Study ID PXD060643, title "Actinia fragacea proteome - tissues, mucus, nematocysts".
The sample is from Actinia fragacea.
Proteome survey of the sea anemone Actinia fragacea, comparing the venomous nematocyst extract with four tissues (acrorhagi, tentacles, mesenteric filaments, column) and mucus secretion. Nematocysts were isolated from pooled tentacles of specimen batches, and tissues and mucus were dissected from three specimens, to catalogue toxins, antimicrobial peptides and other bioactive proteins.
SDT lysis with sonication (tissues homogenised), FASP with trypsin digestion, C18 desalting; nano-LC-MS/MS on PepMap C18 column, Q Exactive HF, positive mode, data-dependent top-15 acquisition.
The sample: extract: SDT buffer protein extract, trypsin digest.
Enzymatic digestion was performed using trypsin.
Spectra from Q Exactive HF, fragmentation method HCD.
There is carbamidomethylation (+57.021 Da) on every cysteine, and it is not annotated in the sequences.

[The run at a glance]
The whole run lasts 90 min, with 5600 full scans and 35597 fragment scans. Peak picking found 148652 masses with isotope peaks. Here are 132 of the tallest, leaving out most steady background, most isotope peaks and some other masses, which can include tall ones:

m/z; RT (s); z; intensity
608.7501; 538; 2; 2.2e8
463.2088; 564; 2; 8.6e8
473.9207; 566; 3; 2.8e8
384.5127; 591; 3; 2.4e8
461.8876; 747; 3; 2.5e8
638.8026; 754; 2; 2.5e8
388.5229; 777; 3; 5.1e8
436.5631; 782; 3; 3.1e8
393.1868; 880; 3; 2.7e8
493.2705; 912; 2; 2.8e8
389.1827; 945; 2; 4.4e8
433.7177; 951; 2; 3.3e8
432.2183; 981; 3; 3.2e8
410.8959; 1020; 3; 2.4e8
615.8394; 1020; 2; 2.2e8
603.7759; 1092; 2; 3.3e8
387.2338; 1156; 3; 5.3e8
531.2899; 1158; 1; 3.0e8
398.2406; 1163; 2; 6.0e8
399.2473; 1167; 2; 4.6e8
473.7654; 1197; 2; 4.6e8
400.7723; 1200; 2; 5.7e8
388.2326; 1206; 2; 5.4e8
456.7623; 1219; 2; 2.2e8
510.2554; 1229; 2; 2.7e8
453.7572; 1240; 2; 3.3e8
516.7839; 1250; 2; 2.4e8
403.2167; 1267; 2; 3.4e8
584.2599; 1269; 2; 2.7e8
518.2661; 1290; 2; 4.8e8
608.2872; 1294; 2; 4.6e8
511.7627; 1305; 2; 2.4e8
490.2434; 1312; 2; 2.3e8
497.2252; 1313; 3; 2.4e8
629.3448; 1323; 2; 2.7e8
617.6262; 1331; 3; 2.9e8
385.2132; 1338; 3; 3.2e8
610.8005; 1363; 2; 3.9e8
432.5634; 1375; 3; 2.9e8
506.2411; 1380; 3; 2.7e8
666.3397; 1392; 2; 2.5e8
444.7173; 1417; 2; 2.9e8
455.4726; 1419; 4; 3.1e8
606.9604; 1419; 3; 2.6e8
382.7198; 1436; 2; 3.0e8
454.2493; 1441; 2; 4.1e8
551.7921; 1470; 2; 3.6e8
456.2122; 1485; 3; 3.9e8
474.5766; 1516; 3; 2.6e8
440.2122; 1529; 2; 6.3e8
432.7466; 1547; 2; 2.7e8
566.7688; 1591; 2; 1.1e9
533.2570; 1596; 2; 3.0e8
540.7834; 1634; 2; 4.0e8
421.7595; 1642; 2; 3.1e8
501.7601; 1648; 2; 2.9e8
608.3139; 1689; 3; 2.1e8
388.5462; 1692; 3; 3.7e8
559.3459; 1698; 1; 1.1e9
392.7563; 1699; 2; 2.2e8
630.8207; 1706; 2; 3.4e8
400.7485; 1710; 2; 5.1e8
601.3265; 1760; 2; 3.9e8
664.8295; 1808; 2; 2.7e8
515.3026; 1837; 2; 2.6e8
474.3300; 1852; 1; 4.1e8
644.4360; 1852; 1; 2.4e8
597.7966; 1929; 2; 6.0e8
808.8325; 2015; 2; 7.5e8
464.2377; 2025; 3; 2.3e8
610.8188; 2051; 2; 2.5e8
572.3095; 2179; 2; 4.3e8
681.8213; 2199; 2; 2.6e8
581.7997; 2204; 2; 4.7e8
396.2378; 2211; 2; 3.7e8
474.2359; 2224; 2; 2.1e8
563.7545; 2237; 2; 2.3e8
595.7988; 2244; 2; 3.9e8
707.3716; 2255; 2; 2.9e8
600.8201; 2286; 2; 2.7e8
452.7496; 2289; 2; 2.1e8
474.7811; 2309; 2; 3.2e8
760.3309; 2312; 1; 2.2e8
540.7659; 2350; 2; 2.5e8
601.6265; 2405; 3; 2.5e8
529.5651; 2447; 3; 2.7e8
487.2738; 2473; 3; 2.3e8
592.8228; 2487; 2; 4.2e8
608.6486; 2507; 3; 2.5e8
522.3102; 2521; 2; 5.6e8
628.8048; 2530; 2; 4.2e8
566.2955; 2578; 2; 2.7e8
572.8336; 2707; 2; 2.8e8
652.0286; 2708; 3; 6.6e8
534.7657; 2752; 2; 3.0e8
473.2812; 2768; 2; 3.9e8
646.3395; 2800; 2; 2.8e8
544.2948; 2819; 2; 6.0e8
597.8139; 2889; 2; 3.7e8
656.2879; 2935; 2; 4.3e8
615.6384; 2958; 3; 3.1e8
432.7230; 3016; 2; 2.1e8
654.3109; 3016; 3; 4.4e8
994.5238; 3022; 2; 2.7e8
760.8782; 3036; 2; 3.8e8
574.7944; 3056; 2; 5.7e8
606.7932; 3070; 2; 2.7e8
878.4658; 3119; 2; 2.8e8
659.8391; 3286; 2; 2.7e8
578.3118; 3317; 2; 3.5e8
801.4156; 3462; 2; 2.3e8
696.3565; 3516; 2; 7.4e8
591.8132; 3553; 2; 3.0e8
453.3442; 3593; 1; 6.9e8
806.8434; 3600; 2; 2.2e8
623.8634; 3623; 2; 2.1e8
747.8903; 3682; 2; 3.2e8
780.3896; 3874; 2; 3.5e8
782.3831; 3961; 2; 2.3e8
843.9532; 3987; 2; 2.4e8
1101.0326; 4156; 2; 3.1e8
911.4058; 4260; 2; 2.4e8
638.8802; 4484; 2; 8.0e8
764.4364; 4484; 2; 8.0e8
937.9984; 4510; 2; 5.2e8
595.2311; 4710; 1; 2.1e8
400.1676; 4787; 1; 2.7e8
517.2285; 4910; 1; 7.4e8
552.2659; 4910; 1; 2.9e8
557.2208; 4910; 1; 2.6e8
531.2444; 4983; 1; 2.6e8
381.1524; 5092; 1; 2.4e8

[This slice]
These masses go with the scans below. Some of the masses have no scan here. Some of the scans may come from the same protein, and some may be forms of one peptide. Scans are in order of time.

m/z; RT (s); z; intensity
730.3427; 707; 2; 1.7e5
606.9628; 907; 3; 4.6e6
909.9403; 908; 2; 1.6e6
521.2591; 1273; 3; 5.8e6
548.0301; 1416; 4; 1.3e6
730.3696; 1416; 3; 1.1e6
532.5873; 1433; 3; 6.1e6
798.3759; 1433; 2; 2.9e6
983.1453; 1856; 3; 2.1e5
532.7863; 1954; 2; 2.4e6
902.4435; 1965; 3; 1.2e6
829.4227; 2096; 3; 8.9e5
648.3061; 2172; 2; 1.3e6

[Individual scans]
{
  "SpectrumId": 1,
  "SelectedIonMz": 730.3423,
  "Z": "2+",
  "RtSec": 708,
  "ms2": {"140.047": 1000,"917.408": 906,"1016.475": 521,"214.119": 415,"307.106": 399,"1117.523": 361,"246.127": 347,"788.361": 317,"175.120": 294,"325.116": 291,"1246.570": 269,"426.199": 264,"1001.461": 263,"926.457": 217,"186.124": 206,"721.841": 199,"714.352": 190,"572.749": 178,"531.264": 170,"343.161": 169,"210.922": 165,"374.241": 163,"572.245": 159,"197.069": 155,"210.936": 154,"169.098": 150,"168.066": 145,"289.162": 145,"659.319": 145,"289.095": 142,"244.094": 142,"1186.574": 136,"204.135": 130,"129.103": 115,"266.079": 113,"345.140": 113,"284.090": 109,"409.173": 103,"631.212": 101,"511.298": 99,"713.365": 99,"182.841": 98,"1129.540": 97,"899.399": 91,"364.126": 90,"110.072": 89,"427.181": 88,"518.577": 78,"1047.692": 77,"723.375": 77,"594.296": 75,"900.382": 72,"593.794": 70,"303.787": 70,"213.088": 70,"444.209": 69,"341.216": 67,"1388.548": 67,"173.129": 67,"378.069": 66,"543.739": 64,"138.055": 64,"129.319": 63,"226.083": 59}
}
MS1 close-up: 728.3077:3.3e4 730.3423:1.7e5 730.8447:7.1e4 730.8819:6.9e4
First choice: VNETVEQ(deam)QNQNR
Estimated confidence: fairly confident
Next best: VNETVEQQ(deam)NQNR - doubtful
Same sequence; the site is what is uncertain.
Fragment assignments (best match): y7 at 917.408 | y8 at 1016.475 | b2 at 214.119 | y9 at 1117.523 | y6 at 788.361 | y1 at 175.120 | y10 at 1246.570 | b4-H2O at 426.199 | a2 at 186.124 | y4 at 531.264 | b3 at 343.161 | y2 at 289.162 | y5 at 659.319 | int(NE) at 244.094 | int(NET) at 345.140 | y7-H2O at 899.399 | b4-NH3 at 427.181 | y7-NH3 at 900.382 | b4 at 444.209 | int(NE-H2O) at 226.083

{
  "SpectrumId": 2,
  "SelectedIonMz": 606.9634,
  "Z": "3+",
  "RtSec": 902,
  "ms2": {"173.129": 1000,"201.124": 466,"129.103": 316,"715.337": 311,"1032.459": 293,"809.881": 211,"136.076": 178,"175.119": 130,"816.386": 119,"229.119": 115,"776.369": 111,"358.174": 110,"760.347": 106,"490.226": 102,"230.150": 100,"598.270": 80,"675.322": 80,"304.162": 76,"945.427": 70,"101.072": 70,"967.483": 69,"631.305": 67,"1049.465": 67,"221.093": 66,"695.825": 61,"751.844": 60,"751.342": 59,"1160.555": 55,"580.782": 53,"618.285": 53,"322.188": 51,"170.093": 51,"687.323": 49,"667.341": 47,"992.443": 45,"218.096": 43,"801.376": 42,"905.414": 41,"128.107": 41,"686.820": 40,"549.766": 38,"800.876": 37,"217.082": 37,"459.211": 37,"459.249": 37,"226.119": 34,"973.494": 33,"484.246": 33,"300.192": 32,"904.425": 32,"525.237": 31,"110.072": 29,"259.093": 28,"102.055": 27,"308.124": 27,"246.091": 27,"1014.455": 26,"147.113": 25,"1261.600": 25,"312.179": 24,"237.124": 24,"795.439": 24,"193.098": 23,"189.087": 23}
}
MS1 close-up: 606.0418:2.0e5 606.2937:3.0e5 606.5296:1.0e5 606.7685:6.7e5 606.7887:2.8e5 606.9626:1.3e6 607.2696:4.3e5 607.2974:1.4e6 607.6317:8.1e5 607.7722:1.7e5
First choice: TVVEETKSETPQGEER
Estimated confidence: confident
Fragment assignments: a2 at 173.129 | b2 at 201.124 | y6 at 715.337 | y9 at 1032.459 | y14^2 at 809.881 | y1 at 175.119 | y7 at 816.386 | int(VE) at 229.119 | y6^2 at 358.174 | y13^2 at 760.347 | y4 at 490.226 | int(TK) at 230.150 | y2 at 304.162 | y8 at 945.427 | immonium Q at 101.072 | y11^2 at 631.305 | y12^2 at 695.825 | y13-H2O^2 13C at 751.844 | y13-H2O^2 at 751.342 | y10 at 1160.555 | y10^2 at 580.782 | y5 at 618.285 | y12-H2O^2 13C at 687.323 | y14-NH3^2 at 801.376 | y12-H2O^2 at 686.820 | y14-H2O^2 at 800.876 | int(SE) at 217.082 | int(VEET) at 459.211 | int(PQ) at 226.119 | b3 at 300.192 | int(EE) at 259.093 | immonium E at 102.055 | y9-H2O at 1014.455 | y11 at 1261.600 | int(SE-CO) at 189.087
Likely also present: YGSETSEFHR [z=2] - b2 at 221.093 | b3 at 308.124 | y2 at 312.179 | y3 at 459.249 | y5 at 675.322 | y6 at 776.369 | y7 at 905.414 | y8 at 992.443 | y9 at 1049.465

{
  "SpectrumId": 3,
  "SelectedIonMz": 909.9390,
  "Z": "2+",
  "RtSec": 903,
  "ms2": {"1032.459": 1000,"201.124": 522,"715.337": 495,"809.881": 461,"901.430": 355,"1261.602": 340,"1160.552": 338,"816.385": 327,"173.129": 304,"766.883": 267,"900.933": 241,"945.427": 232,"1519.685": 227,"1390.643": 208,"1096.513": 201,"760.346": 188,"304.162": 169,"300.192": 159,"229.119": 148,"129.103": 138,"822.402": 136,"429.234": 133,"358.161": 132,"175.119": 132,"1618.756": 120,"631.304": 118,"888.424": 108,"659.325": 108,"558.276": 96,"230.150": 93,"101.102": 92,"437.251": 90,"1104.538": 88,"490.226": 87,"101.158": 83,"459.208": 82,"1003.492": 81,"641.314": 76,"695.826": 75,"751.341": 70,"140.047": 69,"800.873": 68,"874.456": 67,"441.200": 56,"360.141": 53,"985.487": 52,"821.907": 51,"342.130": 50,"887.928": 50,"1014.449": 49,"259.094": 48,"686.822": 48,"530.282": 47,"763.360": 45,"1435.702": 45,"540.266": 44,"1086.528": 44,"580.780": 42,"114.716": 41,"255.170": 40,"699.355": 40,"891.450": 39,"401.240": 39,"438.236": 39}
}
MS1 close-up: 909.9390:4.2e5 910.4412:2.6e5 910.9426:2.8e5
Same neutral mass as scan 2, in a different charge state and at about the same time. The peaks in common include scan 2's y9, y10, y10^2, y11, y11^2, y12^2, y13^2 and y14^2.
First choice: TVVEETKSETPQGEER
Estimated confidence: confident
Fragment assignments: y9 at 1032.459 | b2 at 201.124 | y6 at 715.337 | y14^2 at 809.881 | precursor-NH3^2 at 901.430 | y11 at 1261.602 | y10 at 1160.552 | y7 at 816.385 | a2 at 173.129 | precursor-H2O^2 at 900.933 | y8 at 945.427 | y13 at 1519.685 | y12 at 1390.643 | y13^2 at 760.346 | y2 at 304.162 | b3 at 300.192 | int(VE) at 229.119 | b4 at 429.234 | int(VEE) at 358.161 | y1 at 175.119 | y14 at 1618.756 | y11^2 at 631.304 | b6 at 659.325 | b5 at 558.276 | int(TK) at 230.150 | b10 at 1104.538 | y4 at 490.226 | int(VEET) at 459.208 | b9 at 1003.492 | b6-H2O at 641.314 | y12^2 at 695.826 | y13-H2O^2 at 751.341 | y14-H2O^2 at 800.873 | b8 at 874.456 | int(EET) at 360.141 | b9-H2O at 985.487 | int(EET-H2O) at 342.130 | y9-H2O at 1014.449 | int(EE) at 259.094 | y12-H2O^2 at 686.822 | a5 at 530.282 | b5-H2O at 540.266 | b10-H2O at 1086.528 | y10^2 at 580.780 | a4 at 401.240

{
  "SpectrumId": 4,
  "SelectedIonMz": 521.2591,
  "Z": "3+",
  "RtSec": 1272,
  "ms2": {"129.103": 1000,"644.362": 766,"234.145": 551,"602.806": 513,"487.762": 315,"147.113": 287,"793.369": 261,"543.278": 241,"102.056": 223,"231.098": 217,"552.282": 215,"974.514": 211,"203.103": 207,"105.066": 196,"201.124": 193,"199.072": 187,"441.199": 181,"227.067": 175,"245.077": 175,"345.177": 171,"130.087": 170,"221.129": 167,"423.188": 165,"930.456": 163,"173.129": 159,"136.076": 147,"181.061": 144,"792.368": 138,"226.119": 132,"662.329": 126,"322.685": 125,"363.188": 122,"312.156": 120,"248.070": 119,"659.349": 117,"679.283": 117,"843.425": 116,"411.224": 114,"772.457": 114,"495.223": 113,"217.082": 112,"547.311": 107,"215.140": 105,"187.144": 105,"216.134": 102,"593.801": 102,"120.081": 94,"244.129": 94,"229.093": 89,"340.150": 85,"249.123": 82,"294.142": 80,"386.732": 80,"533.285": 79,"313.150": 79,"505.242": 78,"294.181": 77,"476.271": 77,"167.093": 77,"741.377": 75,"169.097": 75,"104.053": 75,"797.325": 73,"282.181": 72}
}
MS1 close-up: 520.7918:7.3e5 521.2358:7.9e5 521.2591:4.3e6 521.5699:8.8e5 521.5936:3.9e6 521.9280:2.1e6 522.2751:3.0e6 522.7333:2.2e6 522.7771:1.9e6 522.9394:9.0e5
First choice: EDLTESDKPAIESK
Estimated confidence: confident
Fragment assignments: y1-H2O at 129.103 | y6 at 644.362 | y2 at 234.145 | y11^2 at 602.806 | y9^2 at 487.762 | y1 at 147.113 | y10-H2O^2 at 543.278 | a1 at 102.056 | int(TE) at 231.098 | y10^2 at 552.282 | y9 at 974.514 | int(TE-CO) at 203.103 | b4-H2O at 441.199 | b2-H2O at 227.067 | b2 at 245.077 | y3-H2O at 345.177 | y1-NH3 at 130.087 | y6^2 at 322.685 | y3 at 363.188 | y12^2 at 659.349 | int(PAIE) at 411.224 | y7 at 772.457 | a2 at 217.082 | y5 at 547.311 | int(LT) at 215.140 | int(LT-CO) at 187.144 | y2-H2O at 216.134 | y11-H2O^2 at 593.801 | int(DK) at 244.129 | b3-H2O at 340.150 | y7^2 at 386.732 | y4 at 476.271 | int(PA) at 169.097 | int(PAI) at 282.181

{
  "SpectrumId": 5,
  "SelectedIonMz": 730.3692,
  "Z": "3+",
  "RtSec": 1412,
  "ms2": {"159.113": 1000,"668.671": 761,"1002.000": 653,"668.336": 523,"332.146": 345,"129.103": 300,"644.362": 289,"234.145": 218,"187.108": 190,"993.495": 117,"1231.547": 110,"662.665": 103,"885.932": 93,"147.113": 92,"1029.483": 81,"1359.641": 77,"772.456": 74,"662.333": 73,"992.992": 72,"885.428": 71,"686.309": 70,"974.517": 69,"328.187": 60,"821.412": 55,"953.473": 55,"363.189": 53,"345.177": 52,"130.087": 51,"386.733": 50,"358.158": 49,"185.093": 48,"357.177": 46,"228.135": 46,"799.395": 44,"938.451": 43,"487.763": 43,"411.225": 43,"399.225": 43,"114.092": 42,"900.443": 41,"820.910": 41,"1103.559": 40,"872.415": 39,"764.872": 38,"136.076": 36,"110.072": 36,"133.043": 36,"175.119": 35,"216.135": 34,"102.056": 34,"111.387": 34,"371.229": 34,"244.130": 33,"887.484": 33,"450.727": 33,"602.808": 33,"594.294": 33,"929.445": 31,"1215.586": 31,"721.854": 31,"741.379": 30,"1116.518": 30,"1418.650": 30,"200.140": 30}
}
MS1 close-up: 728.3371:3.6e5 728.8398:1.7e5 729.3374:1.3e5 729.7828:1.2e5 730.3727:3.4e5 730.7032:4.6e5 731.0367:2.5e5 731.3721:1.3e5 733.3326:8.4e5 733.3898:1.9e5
Compared with scan 4, the neutral mass is about 627.33 Da heavier. Shared peaks include that scan's y2, y3, y6, y7, y7^2, y9, y9^2 and y11^2. Moved by the same mass: that scan's b2 to 872.415 (b8 here).
First choice: SVPSTREDLTESDKPAIESK
Estimated confidence: confident
Fragment assignments: a2 at 159.113 | y18^3 13C at 668.671 | y18^2 at 1002.000 | y18^3 at 668.336 | y1-H2O at 129.103 | y6 at 644.362 | y2 at 234.145 | b2 at 187.108 | y18-NH3^2 at 993.495 | y1 at 147.113 | y7 at 772.456 | y18-H2O^2 at 992.992 | int(PSTRED) at 686.309 | y9 at 974.517 | y17^2 at 953.473 | y3 at 363.189 | y3-H2O at 345.177 | y1-NH3 at 130.087 | y7^2 at 386.733 | int(EDL) at 358.158 | int(PS) at 185.093 | y9^2 at 487.763 | int(PAIE) at 411.225 | y10 at 1103.559 | b8 at 872.415 | y2-H2O at 216.135 | immonium E at 102.056 | int(DK) at 244.130 | y8 at 887.484 | y11^2 at 602.808 | y11-NH3^2 at 594.294 | b11 at 1215.586

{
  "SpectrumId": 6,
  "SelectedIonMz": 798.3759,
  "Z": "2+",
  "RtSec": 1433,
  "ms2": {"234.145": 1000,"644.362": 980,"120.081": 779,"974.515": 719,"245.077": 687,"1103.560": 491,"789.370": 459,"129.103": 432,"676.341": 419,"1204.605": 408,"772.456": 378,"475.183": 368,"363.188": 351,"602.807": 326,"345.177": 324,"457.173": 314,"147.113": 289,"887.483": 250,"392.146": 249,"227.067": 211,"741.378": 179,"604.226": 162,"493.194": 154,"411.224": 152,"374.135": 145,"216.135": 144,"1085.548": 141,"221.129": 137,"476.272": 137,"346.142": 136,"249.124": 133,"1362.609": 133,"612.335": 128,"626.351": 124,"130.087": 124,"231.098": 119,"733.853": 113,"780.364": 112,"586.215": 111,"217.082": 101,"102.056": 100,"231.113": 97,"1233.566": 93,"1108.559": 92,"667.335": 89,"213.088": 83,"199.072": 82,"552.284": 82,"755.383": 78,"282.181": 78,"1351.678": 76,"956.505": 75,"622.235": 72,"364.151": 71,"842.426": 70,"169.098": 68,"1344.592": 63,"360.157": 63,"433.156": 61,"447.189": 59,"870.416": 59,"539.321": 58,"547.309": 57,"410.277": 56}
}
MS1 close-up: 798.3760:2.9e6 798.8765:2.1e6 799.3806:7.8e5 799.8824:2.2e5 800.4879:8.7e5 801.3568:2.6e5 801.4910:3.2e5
First choice: EDFTESDKPAIESK
Estimated confidence: confident
Fragment assignments: y2 at 234.145 | y6 at 644.362 | immonium F at 120.081 | y9 at 974.515 | b2 at 245.077 | y10 at 1103.560 | precursor-H2O^2 at 789.370 | y1-H2O at 129.103 | y12^2 at 676.341 | y11 at 1204.605 | y7 at 772.456 | b4-H2O at 475.183 | y3 at 363.188 | y11^2 at 602.807 | y3-H2O at 345.177 | y1 at 147.113 | y8 at 887.483 | b3 at 392.146 | b2-H2O at 227.067 | b5-H2O at 604.226 | b4 at 493.194 | int(PAIE) at 411.224 | b3-H2O at 374.135 | y2-H2O at 216.135 | y10-H2O at 1085.548 | int(FT-CO) at 221.129 | y4 at 476.272 | int(FT) at 249.124 | b12 at 1362.609 | y6-H2O at 626.351 | y1-NH3 at 130.087 | int(TE) at 231.098 | y13^2 at 733.853 | a2 at 217.082 | a1 at 102.056 | int(FT-H2O) at 231.113 | b11 at 1233.566 | y12-H2O^2 at 667.335 | int(TE-H2O) at 213.088 | y10^2 at 552.284 | int(PAI) at 282.181 | y12 at 1351.678 | y9-H2O at 956.505 | b5 at 622.235 | a3 at 364.151 | int(PA) at 169.098 | b12-H2O at 1344.592 | int(TESD) at 433.156 | y5 at 547.309 | int(KPAI) at 410.277

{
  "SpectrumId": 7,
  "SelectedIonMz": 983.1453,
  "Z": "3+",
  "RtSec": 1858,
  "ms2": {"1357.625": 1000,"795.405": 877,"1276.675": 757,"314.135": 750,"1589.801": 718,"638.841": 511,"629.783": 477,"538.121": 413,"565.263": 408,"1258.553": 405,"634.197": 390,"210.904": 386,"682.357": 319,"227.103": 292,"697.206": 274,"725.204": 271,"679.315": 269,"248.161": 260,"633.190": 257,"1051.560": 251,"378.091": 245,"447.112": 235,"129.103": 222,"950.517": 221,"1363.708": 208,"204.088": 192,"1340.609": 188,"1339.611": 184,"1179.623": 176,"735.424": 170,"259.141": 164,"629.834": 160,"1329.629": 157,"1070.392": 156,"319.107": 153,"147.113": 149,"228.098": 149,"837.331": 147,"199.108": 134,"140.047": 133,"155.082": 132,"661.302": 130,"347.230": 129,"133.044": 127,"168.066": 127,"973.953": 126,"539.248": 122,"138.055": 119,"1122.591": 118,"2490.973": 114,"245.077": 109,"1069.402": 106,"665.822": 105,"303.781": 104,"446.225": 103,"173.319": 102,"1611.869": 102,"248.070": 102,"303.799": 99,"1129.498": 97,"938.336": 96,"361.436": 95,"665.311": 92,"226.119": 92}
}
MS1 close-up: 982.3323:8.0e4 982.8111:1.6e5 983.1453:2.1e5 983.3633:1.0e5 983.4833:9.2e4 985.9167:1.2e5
First choice: DKHSASTSSIDEVPESPGATSQSTTVVTK as its M+1 isotope
Estimated confidence: confident
Fragment assignments: b13 at 1357.625 | y16^2 at 795.405 | y13 at 1276.675 | int(PES) at 314.135 | y16 at 1589.801 | y13^2 at 638.841 | b12^2 at 629.783 | b11^2 at 565.263 | b12 at 1258.553 | y14^2 at 682.357 | b2-NH3 at 227.103 | b13^2 at 679.315 | y2 at 248.161 | y10 at 1051.560 | y1-H2O at 129.103 | y9 at 950.517 | y14 at 1363.708 | b13-NH3 at 1340.609 | b13-H2O at 1339.611 | y12 at 1179.623 | y7 at 735.424 | y13-H2O^2 at 629.834 | a13 at 1329.629 | y1 at 147.113 | int(PG) at 155.082 | y3 at 347.230 | int(PESPGA) at 539.248 | y11 at 1122.591 | int(DE) at 245.077 | b2-H2O at 226.119

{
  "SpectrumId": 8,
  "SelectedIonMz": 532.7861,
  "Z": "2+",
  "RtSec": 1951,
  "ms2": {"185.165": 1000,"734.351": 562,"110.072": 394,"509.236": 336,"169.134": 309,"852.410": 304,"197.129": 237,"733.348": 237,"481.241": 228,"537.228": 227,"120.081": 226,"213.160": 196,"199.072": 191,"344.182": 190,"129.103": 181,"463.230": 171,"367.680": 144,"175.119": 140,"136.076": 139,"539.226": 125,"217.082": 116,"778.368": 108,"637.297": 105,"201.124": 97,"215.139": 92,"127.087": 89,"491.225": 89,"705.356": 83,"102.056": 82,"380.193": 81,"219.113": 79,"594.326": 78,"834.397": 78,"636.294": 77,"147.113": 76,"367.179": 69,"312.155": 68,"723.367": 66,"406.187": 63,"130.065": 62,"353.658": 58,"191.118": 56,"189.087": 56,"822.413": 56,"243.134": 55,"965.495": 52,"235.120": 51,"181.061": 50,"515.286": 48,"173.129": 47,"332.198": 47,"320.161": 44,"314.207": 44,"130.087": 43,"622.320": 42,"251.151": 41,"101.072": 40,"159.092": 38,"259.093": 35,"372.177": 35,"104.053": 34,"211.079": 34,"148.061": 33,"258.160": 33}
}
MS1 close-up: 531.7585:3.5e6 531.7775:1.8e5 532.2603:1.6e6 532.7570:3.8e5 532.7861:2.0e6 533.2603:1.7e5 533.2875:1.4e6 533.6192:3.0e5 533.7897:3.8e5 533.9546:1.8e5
First choice: VIEEIHPVE
Estimated confidence: confident
Fragment assignments: a2 at 185.165 | immonium H at 110.072 | int(EEIH) at 509.236 | y7 at 852.410 | y4 at 481.241 | b2 at 213.160 | y3 at 344.182 | y4-H2O at 463.230 | y6-H2O at 705.356 | immonium E at 102.056 | int(EIH) at 380.193 | y5 at 594.326 | y7-H2O at 834.397 | y6 at 723.367 | y8 at 965.495 | a3 at 314.207 | int(IEE) at 372.177 | y1 at 148.061

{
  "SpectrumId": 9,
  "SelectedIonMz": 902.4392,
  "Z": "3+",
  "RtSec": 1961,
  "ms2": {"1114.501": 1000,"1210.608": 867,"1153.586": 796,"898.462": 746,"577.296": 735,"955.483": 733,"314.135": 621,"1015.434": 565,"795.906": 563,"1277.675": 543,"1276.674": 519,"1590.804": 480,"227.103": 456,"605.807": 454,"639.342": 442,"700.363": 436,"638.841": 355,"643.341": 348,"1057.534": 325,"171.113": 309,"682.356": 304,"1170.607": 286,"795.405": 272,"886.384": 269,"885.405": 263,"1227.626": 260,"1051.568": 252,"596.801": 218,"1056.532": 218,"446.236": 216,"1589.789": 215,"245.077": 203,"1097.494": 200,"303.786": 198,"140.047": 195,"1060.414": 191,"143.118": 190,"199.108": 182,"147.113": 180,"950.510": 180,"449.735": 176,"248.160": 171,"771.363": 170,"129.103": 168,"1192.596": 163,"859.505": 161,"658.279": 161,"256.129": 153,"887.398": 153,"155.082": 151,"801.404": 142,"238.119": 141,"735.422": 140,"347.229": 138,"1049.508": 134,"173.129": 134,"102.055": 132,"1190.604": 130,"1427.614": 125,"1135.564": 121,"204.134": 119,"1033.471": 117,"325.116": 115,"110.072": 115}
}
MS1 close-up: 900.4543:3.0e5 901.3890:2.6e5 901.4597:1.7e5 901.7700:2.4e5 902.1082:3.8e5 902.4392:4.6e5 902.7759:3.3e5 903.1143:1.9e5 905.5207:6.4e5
First choice: HSASTSSIDEVPESPGATSQSTTVVTK as its M+2 isotope
Estimated confidence: confident
Fragment assignments: b11 at 1114.501 | int(PES) at 314.135 | b10 at 1015.434 | y16^2 13C at 795.906 | y13 13C at 1277.675 | y13 at 1276.674 | y16 13C at 1590.804 | y13^2 13C at 639.342 | y13^2 at 638.841 | y14^2 at 682.356 | y16^2 at 795.405 | b9 at 886.384 | y10 at 1051.568 | y16 at 1589.789 | y1 at 147.113 | y9 at 950.510 | y2 at 248.160 | b8 at 771.363 | y1-H2O at 129.103 | b7 at 658.279 | y7 at 735.422 | y3 at 347.229 | immonium E at 102.055 | immonium H at 110.072

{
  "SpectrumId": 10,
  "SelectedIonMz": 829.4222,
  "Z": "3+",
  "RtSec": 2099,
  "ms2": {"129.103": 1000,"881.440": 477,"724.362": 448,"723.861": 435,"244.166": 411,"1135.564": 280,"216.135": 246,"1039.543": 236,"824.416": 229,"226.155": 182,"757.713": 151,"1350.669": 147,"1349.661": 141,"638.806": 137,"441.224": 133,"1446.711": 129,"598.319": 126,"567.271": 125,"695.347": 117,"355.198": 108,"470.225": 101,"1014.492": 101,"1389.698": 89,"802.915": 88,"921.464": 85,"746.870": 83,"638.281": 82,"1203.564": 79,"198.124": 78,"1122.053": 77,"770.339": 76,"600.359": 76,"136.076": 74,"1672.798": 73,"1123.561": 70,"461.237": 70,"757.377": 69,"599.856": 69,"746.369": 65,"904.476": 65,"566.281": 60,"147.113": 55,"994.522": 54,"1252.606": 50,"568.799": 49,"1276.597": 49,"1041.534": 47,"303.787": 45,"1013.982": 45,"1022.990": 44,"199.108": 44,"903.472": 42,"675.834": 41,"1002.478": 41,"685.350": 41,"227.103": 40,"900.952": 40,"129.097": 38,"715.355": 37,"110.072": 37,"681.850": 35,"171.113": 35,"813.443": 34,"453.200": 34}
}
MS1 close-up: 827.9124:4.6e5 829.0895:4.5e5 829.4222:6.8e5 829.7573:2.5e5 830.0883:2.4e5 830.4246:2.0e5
First choice: SKPKEDKPEPPEEIPFTYEPK as its M+1 isotope
Estimated confidence: confident
Fragment assignments: y1-H2O at 129.103 | y7 at 881.440 | y12^2 13C at 724.362 | y12^2 at 723.861 | y2 at 244.166 | y19^2 at 1135.564 | b2 at 216.135 | b9 at 1039.543 | y2-H2O at 226.155 | y19^3 13C at 757.713 | y11 13C at 1350.669 | y11 at 1349.661 | y7^2 at 441.224 | y12 at 1446.711 | int(PKEDK) at 598.319 | y3-H2O at 355.198 | int(PKED) at 470.225 | y17-H2O^2 13C at 1014.492 | b14^2 at 802.915 | b13^2 13C at 746.870 | int(PFTYE) at 638.281 | b2-H2O at 198.124 | immonium Y at 136.076 | y14 at 1672.798 | y9 at 1123.561 | y19^3 at 757.377 | b13^2 at 746.369 | int(PPEEI) at 566.281 | y1 at 147.113 | y8 at 994.522 | y10 at 1252.606 | b10^2 at 568.799 | y17-H2O^2 at 1013.982 | y17^2 at 1022.990 | b2-NH3 at 199.108 | b6 at 685.350 | int(PE) at 227.103 | y15^2 at 900.952 | y12-NH3^2 at 715.355 | b12^2 at 681.850 | b7 at 813.443 | int(EPPE) at 453.200

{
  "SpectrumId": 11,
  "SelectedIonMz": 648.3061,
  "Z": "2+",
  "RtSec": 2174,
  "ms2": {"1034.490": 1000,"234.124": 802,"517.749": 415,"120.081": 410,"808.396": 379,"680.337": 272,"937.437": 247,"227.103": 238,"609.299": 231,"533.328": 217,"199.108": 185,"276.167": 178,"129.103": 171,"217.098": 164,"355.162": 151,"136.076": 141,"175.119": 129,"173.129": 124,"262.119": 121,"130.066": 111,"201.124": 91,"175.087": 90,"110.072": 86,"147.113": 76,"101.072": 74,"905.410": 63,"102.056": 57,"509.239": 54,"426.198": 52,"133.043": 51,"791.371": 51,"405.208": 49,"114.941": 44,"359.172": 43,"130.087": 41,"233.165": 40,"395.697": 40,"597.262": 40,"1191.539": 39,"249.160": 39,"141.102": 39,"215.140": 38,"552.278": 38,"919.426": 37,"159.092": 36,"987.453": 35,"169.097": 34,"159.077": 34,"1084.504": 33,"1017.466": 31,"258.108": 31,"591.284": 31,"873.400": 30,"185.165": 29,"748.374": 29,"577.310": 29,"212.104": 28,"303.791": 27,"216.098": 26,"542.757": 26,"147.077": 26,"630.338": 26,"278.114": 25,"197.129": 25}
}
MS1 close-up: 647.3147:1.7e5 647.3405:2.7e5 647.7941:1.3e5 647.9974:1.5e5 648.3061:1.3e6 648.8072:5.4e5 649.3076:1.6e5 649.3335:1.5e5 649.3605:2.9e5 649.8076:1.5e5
First choice: NFPEQAGFETR
Estimated confidence: confident
Fragment assignments: y9 at 1034.490 | a2 at 234.124 | y9^2 at 517.749 | immonium F at 120.081 | y7 at 808.396 | y6 at 680.337 | y8 at 937.437 | int(PE) at 227.103 | y5 at 609.299 | int(PE-CO) at 199.108 | y2 at 276.167 | int(PEQ) at 355.162 | y1 at 175.119 | b2 at 262.119 | immonium Q at 101.072 | immonium E at 102.056 | y9-NH3^2 at 509.239 | int(PEQA) at 426.198 | y7-NH3 at 791.371 | y3 at 405.208 | b3 at 359.172 | y7-H2O^2 at 395.697 | y4 at 552.278 | y8-H2O at 919.426 | y9-NH3 at 1017.466 | int(EQ) at 258.108 | y10^2 at 591.284

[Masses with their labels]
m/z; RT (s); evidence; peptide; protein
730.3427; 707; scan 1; VNETVEQ(deam)QNQNR (site uncertain); Glutamic acid-rich protein-like (A0A6P8HPD5)
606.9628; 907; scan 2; TVVEETKSETPQGEER; Glutamic acid-rich protein-like (A0A6P8HPD5)
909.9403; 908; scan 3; TVVEETKSETPQGEER; Glutamic acid-rich protein-like (A0A6P8HPD5)
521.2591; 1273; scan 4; EDLTESDKPAIESK; Glutamic acid-rich protein-like (A0A6P8HPD5)
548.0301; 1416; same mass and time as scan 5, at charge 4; SVPSTREDLTESDKPAIESK; Glutamic acid-rich protein-like (A0A6P8HPD5)
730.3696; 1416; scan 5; SVPSTREDLTESDKPAIESK; Glutamic acid-rich protein-like (A0A6P8HPD5)
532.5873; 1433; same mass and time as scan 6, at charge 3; EDFTESDKPAIESK; Glutamic acid-rich protein-like (A0A6P8HPD5)
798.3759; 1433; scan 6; EDFTESDKPAIESK; Glutamic acid-rich protein-like (A0A6P8HPD5)
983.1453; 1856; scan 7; DKHSASTSSIDEVPESPGATSQSTTVVTK as its M+1 isotope; Glutamic acid-rich protein-like (A0A6P8HPD5)
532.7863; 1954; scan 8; VIEEIHPVE; Glutamic acid-rich protein-like (A0A6P8HPD5)
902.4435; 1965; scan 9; HSASTSSIDEVPESPGATSQSTTVVTK as its M+2 isotope; Glutamic acid-rich protein-like (A0A6P8HPD5)
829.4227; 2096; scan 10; SKPKEDKPEPPEEIPFTYEPK as its M+1 isotope; Glutamic acid-rich protein-like (A0A6P8HPD5)
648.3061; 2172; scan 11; NFPEQAGFETR; Glutamic acid-rich protein-like (A0A6P8HPD5)

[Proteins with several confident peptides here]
- Scans 1, 2, 3, 4, 5, 6, 7, 8, 9, 10 and 11: 10 peptides of Glutamic acid-rich protein-like (LOC116293607, A0A6P8HPD5, Actinia tenebrosa). These scans cover residues 39-67, 162-197, 215-228, 267-277, 415-423, 442-462 and 660-671 of its 693 residues.